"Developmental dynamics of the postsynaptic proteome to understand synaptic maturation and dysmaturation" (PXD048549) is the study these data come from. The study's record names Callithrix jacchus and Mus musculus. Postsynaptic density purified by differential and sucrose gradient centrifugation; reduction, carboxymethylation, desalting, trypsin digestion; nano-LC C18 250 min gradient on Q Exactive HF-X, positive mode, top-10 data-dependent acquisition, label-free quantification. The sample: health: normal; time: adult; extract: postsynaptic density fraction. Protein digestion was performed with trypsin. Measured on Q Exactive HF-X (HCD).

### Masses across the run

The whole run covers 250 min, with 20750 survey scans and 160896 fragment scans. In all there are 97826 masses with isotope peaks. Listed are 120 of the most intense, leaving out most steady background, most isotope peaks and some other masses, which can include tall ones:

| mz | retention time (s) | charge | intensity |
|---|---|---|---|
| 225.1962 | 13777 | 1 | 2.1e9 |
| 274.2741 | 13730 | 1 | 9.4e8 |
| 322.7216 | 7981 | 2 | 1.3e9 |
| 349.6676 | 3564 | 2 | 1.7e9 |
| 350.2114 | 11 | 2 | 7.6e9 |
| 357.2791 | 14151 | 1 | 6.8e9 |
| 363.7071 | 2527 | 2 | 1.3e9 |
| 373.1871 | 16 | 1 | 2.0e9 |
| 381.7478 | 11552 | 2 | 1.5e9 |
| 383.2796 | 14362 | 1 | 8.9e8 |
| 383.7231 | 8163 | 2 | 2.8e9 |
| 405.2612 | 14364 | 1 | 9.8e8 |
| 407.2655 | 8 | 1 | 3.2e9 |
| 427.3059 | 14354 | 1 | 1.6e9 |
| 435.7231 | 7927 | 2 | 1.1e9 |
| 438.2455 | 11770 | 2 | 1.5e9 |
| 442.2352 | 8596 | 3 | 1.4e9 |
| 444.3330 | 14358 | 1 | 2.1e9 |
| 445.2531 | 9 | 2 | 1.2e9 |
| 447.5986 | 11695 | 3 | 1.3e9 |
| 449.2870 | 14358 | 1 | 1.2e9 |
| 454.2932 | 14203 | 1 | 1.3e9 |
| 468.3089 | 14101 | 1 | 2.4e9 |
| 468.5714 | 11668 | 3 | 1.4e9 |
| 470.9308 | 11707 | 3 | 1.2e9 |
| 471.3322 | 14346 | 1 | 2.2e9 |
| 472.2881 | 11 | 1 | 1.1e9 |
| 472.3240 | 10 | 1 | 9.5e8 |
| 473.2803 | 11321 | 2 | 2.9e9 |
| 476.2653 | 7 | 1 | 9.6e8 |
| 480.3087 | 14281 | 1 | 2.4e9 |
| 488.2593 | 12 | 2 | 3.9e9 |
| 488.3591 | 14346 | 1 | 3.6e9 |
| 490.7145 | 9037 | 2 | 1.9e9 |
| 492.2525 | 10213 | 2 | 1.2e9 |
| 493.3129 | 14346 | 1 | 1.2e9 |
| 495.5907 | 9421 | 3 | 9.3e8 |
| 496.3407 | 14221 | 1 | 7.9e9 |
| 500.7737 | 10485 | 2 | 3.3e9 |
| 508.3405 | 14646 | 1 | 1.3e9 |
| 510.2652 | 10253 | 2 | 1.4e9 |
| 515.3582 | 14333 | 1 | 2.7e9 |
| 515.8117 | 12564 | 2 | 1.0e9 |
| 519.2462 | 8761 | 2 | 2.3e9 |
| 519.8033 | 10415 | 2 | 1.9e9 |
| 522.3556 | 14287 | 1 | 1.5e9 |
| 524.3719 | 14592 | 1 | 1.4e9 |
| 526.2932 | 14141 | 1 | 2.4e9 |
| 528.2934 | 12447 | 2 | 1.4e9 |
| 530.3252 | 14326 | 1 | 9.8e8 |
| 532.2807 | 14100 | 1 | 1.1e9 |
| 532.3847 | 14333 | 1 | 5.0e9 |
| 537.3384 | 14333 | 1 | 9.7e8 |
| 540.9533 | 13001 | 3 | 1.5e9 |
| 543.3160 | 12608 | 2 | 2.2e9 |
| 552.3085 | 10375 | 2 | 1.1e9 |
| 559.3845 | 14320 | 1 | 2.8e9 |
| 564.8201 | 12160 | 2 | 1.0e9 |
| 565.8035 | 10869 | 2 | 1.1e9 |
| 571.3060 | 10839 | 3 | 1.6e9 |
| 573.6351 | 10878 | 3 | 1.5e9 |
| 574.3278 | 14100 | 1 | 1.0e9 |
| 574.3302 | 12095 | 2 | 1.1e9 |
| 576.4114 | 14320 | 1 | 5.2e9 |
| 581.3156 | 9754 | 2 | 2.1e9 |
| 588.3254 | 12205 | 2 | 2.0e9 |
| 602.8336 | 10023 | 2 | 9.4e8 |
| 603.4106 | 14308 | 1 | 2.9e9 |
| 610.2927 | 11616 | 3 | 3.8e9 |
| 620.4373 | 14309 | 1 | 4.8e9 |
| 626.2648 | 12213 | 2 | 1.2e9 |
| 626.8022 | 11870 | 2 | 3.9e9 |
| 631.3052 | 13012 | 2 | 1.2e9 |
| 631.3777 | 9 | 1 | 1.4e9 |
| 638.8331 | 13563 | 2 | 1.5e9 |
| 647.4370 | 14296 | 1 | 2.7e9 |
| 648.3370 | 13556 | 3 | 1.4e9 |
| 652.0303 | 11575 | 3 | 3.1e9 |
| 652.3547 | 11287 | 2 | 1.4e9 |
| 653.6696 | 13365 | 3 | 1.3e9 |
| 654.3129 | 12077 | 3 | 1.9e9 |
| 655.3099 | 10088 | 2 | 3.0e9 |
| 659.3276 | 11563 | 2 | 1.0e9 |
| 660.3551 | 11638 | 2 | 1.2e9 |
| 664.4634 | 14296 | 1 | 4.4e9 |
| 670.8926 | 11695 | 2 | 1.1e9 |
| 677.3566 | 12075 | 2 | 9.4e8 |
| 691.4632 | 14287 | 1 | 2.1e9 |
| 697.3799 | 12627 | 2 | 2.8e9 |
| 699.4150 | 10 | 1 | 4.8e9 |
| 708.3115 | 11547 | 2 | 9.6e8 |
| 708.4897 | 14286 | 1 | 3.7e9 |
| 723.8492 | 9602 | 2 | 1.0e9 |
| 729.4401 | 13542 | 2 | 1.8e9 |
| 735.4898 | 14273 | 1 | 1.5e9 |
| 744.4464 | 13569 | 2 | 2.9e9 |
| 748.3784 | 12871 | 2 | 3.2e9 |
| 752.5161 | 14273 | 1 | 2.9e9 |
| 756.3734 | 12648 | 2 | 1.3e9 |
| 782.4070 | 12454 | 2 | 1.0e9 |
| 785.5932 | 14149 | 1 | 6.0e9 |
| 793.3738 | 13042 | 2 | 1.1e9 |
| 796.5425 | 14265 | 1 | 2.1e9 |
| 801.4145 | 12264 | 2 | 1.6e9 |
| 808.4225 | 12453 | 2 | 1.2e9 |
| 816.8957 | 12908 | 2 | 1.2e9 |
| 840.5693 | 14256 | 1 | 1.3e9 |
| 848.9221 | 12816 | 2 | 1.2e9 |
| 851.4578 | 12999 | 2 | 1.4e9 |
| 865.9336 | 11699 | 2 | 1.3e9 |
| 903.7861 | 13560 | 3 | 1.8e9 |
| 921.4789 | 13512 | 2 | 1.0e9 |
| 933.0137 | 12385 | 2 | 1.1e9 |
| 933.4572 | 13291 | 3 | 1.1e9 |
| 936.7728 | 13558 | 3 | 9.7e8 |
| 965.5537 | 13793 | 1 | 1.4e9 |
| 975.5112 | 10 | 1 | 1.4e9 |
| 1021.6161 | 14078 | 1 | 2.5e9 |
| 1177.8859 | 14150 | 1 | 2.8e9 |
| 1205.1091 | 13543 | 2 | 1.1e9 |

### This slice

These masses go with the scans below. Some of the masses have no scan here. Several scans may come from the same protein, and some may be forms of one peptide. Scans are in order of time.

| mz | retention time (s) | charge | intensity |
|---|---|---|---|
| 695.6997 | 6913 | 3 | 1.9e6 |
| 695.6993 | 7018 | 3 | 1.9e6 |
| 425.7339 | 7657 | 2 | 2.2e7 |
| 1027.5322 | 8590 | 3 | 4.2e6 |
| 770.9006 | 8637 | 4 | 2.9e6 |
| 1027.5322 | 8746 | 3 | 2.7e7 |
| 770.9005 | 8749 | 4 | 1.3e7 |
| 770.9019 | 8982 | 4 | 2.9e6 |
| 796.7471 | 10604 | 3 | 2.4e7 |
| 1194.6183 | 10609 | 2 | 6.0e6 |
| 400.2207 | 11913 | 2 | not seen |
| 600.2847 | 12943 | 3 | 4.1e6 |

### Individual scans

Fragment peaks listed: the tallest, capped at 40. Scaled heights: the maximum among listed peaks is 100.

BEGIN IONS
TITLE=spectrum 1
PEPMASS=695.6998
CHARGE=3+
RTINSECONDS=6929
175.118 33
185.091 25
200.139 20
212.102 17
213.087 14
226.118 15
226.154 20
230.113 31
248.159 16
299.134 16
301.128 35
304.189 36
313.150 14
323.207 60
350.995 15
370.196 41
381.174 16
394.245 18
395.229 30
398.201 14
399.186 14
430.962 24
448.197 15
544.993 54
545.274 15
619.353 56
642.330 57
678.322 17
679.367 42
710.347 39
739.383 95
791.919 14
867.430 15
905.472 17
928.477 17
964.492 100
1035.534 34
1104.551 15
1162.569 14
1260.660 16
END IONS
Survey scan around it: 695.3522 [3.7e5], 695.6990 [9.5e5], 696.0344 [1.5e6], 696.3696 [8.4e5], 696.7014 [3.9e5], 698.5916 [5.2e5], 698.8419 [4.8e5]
Possible identities:
#1 QTSVSGPAPPKAPGAPPGGQQR: confident
Protein: Synapsin-1 (SYN1, U3EAG2)
Assignments: 175.118 y1; 200.139 internal-KA; 212.102 b2-H2O; 213.087 b2-NH3; 226.118 internal-GPA; 226.154 internal-PK; 230.113 b2; 299.134 b3-H2O; 313.150 internal-SGPA; 323.207 internal-PPK; 370.196 y7++; 394.245 internal-APPK; 398.201 b4-H2O; 399.186 b4-NH3; 545.274 y5; 642.330 y6; 679.367 y14++; 710.347 b8-H2O; 739.383 y7; 791.919 y17++; 867.430 y9; 928.477 y20++; 964.492 y10; 1035.534 y11; 1104.551 b12-NH3; 1260.660 y13

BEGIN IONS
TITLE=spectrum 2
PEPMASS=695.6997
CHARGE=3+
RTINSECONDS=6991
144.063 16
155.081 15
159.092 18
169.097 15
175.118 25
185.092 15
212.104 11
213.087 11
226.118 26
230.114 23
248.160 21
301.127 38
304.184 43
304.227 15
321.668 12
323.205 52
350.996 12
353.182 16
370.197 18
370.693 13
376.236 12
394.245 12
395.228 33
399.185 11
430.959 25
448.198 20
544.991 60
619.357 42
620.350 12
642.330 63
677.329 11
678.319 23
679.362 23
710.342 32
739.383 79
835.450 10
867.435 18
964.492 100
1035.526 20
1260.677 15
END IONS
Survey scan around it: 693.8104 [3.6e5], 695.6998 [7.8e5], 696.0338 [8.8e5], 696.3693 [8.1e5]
The same precursor as scan 1. The peaks in common include that scan's y6, y7, y7++, y9, y10, y11, y13 and y14++.
Possible identities:
#1 QTSVSGPAPPKAPGAPPGGQQR: fairly confident
Protein: Synapsin-1 (SYN1, U3EAG2)
Assignments: 155.081 internal-GP; 169.097 internal-PA; 175.118 y1; 212.104 b2-H2O; 213.087 b2-NH3; 226.118 internal-GPA; 230.114 b2; 321.668 y6++; 323.205 internal-PPK; 370.197 y7++; 394.245 internal-APPK; 399.185 b4-NH3; 642.330 y6; 679.362 y14++; 710.342 b8-H2O; 739.383 y7; 835.450 y18++; 867.435 y9; 964.492 y10; 1035.526 y11; 1260.677 y13

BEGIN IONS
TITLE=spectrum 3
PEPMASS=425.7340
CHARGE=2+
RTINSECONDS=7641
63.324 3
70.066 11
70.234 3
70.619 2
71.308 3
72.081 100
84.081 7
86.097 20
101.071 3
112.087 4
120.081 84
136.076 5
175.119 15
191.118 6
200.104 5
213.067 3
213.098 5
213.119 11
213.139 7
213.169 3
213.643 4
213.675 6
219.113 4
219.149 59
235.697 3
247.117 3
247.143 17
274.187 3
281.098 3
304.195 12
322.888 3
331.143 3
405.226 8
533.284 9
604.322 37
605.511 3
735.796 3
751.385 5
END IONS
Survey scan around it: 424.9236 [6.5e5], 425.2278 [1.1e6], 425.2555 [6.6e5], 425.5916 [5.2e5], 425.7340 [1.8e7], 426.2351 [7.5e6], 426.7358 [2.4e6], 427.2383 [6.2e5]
Possible identities:
#1 VFAQMVR: confident
Protein: Synapsin-1 (SYN1, U3EAG2)
Assignments: 72.081 V immonium; 101.071 Q immonium; 112.087 R-NH3 immonium; 120.081 F immonium; 175.119 y1; 191.118 internal-FA-CO; 200.104 internal-AQ; 219.113 internal-FA; 219.149 a2; 247.143 b2; 274.187 y2; 331.143 internal-AQM; 405.226 y3; 533.284 y4; 604.322 y5; 751.385 y6

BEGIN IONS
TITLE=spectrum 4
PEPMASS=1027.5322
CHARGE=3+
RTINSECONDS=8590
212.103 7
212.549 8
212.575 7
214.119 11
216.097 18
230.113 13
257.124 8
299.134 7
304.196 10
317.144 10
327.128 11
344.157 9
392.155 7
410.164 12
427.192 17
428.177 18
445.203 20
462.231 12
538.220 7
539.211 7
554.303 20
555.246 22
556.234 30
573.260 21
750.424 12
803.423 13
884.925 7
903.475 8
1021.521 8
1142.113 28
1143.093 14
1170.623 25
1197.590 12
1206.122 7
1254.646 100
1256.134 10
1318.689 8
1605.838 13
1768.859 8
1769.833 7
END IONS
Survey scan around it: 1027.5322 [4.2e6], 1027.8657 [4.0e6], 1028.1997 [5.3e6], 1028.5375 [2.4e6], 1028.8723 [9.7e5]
Possible identities:
#1 QTSQQPAGPPAQQRPPPQGGPPQPVPGPQR: fairly confident
Protein: Synapsin-1 (SYN1, U3EAG2)
Assignments: 212.103 b2-H2O; 216.097 internal-SQ; 230.113 b2; 257.124 internal-QQ; 299.134 b3-H2O; 317.144 b3; 344.157 internal-SQQ; 427.192 b4-H2O; 428.177 b4-NH3; 445.203 b4; 554.303 y5; 555.246 b5-H2O; 556.234 b5-NH3; 573.260 b5; 750.424 y7; 803.423 y16++; 1021.521 parent-H2O+++; 1142.113 y22++; 1170.623 y23++; 1206.122 y24++; 1254.646 y25++; 1318.689 y26++; 1605.838 y16

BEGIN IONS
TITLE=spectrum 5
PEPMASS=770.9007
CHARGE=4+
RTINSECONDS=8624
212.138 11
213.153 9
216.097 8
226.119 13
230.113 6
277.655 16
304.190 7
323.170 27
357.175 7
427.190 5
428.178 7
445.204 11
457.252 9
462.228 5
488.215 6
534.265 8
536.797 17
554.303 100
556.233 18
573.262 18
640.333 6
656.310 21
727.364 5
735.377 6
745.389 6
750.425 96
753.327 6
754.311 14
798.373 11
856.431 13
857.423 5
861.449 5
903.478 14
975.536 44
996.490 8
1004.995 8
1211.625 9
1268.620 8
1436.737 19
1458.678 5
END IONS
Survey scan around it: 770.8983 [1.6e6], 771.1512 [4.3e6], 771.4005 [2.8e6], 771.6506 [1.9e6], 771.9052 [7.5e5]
The same neutral mass as scan 4, at another charge. Recurring here: scan 4's b2, b4, b5, y5 and y7.
Possible identities:
#1 QTSQQPAGPPAQQRPPPQGGPPQPVPGPQR: fairly confident
Protein: Synapsin-1 (SYN1, U3EAG2)
Assignments: 216.097 internal-SQ; 226.119 internal-QP; 230.113 b2; 277.655 y5++; 323.170 internal-PPQ; 427.190 b4-H2O; 428.178 b4-NH3; 445.204 b4; 457.252 y4; 534.265 internal-PPPQGG; 536.797 y10++; 554.303 y5; 556.233 b5-NH3; 573.262 b5; 750.425 y7; 798.373 b8; 861.449 y8-NH3; 975.536 y9; 996.490 b20-NH3++; 1004.995 b20++

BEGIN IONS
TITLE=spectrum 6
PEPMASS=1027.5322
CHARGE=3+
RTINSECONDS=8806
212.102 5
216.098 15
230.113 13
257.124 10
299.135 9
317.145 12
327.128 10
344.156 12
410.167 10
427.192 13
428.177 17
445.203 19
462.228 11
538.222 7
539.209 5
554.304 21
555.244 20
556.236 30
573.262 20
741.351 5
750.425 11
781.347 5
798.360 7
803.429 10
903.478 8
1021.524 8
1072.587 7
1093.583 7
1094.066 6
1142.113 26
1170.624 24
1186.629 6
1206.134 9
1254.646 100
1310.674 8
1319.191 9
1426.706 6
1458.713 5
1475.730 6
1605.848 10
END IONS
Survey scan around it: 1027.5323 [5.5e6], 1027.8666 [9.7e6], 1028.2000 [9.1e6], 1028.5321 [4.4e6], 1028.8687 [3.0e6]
The same precursor as scan 4, but 4 min later. Recurring here: scan 4's b5, y5, y7, y16, y16++, y22++, y23++ and y24++.
Possible identities:
#1 QTSQQPAGPPAQQRPPPQGGPPQPVPGPQR: fairly confident
Protein: Synapsin-1 (SYN1, U3EAG2)
Assignments: 212.102 b2-H2O; 216.098 internal-SQ; 230.113 b2; 257.124 internal-QQ; 299.135 b3-H2O; 317.145 b3; 344.156 internal-SQQ; 427.192 b4-H2O; 428.177 b4-NH3; 445.203 b4; 554.304 y5; 556.236 b5-NH3; 573.262 b5; 741.351 b7; 750.425 y7; 781.347 b8-NH3; 803.429 y16++; 1021.524 parent-H2O+++; 1072.587 y10; 1093.583 y21++; 1142.113 y22++; 1170.624 y23++; 1186.629 y12; 1206.134 y24++; 1458.713 b14-NH3; 1475.730 b14; 1605.848 y16

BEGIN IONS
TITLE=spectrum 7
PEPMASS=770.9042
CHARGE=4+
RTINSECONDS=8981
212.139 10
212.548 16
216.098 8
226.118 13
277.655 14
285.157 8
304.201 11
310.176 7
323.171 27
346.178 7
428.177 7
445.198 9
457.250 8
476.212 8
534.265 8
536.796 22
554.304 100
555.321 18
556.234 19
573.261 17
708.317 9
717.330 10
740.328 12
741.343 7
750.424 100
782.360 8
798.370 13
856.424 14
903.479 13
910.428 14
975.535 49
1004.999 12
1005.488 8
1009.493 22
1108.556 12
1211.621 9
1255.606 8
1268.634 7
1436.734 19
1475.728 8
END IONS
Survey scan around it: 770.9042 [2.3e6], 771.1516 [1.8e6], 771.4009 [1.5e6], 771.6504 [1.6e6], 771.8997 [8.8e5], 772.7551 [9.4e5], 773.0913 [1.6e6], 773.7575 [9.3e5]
Same neutral mass as scan 4, in a different charge state, but 7 min later. Shared peaks include scan 4's b4, b5, y5 and y7.
Possible identities:
#1 QTSQQPAGPPAQQRPPPQGGPPQPVPGPQR: fairly confident
Protein: Synapsin-1 (SYN1, U3EAG2)
Assignments: 216.098 internal-SQ; 226.118 internal-QP; 277.655 y5++; 323.171 internal-PPQ; 428.177 b4-NH3; 445.198 b4; 457.250 y4; 534.265 internal-PPPQGG; 536.796 y10++; 554.304 y5; 556.234 b5-NH3; 573.261 b5; 741.343 b7; 750.424 y7; 798.370 b8; 975.535 y9; 1004.999 b20++; 1475.728 b14

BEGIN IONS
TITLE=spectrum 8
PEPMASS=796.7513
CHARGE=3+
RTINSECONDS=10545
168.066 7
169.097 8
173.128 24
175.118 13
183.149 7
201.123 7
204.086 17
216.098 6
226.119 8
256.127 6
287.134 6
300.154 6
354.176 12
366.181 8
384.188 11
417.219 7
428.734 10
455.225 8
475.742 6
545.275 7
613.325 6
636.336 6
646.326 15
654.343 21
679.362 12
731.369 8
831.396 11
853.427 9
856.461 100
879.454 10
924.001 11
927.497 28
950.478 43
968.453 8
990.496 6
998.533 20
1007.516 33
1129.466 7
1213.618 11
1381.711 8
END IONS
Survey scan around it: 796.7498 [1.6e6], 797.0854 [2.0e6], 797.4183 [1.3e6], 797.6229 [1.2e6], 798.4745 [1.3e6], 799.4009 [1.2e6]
Possible identities:
#1 LPSPTSAPQQPASQAAPLTQGQGR: fairly confident
Protein: Synapsin-1 (SYN1, U3EAG2)
Assignments: 169.097 internal-AP; 175.118 y1; 183.149 a2; 216.098 internal-SQ; 226.119 internal-PQ; 256.127 internal-SAP; 287.134 internal-ASQ; 354.176 internal-PQQ; 384.188 internal-SAPQ; 417.219 y4; 428.734 y8++; 455.225 internal-PASQA; 545.275 y5; 636.336 b7-H2O; 646.326 y6; 654.343 b7; 856.461 y8; 879.454 b9; 927.497 y9; 998.533 y10; 1007.516 b10; 1213.618 y12; 1381.711 y14

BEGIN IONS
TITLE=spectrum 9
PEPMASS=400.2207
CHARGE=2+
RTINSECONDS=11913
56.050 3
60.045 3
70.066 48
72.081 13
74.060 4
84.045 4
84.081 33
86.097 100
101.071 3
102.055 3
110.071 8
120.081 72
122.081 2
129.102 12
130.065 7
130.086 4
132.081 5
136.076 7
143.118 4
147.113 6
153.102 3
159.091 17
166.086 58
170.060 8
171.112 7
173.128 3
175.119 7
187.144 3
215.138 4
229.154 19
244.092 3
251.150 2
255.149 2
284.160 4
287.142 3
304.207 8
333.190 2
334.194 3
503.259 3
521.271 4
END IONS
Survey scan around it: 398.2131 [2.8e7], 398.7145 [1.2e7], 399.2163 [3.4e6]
Possible identities: no reliable match

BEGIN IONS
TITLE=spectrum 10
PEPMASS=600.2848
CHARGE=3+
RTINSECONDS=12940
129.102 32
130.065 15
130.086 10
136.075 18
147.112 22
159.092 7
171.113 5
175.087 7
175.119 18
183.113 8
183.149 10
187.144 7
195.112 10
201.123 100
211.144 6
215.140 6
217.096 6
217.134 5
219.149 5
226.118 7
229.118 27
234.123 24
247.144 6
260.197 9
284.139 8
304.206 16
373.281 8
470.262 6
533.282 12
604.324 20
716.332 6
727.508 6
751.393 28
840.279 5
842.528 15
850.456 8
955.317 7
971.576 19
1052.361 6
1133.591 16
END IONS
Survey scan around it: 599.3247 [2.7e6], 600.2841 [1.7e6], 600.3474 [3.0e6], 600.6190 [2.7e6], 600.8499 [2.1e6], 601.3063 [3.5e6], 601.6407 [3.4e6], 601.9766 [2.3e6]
Compared with scan 3, the neutral mass is about 948.38 Da heavier. The peaks in common include that scan's y1, y4, y5 and y6.
Possible identities:
#1 NFC[Carboxymethyl]DKPWVFAQMVR: fairly confident
Protein: Synapsin-1 (SYN1, U3EAG2)
Assignments: 159.092 W immonium; 175.119 y1; 234.123 a2; 533.282 y4; 604.324 y5; 751.393 y6; 850.456 y7; 1133.591 y9

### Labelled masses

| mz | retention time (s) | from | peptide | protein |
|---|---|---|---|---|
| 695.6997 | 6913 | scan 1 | QTSVSGPAPPKAPGAPPGGQQR | SYN1 |
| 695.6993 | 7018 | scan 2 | QTSVSGPAPPKAPGAPPGGQQR | SYN1 |
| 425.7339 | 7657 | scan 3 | VFAQMVR | SYN1 |
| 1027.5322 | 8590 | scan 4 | QTSQQPAGPPAQQRPPPQGGPPQPVPGPQR | SYN1 |
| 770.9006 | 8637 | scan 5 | QTSQQPAGPPAQQRPPPQGGPPQPVPGPQR | SYN1 |
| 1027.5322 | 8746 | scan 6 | QTSQQPAGPPAQQRPPPQGGPPQPVPGPQR | SYN1 |
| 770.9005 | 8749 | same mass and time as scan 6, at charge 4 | QTSQQPAGPPAQQRPPPQGGPPQPVPGPQR | SYN1 |
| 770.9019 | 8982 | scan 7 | QTSQQPAGPPAQQRPPPQGGPPQPVPGPQR | SYN1 |
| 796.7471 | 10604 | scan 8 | LPSPTSAPQQPASQAAPLTQGQGR | SYN1 |
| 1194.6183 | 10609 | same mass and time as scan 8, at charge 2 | LPSPTSAPQQPASQAAPLTQGQGR | SYN1 |
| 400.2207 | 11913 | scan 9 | unassigned | - |
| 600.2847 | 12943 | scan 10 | NFC[Carboxymethyl]DKPWVFAQMVR | SYN1 |

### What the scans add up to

- Scans 1, 2, 3, 4, 5, 6, 7, 8 and 10: 5 peptides of Synapsin-1 (SYN1, U3EAG2). These scans cover residues 221-234, 447-476, 508-531 and 566-587 of its 706 residues.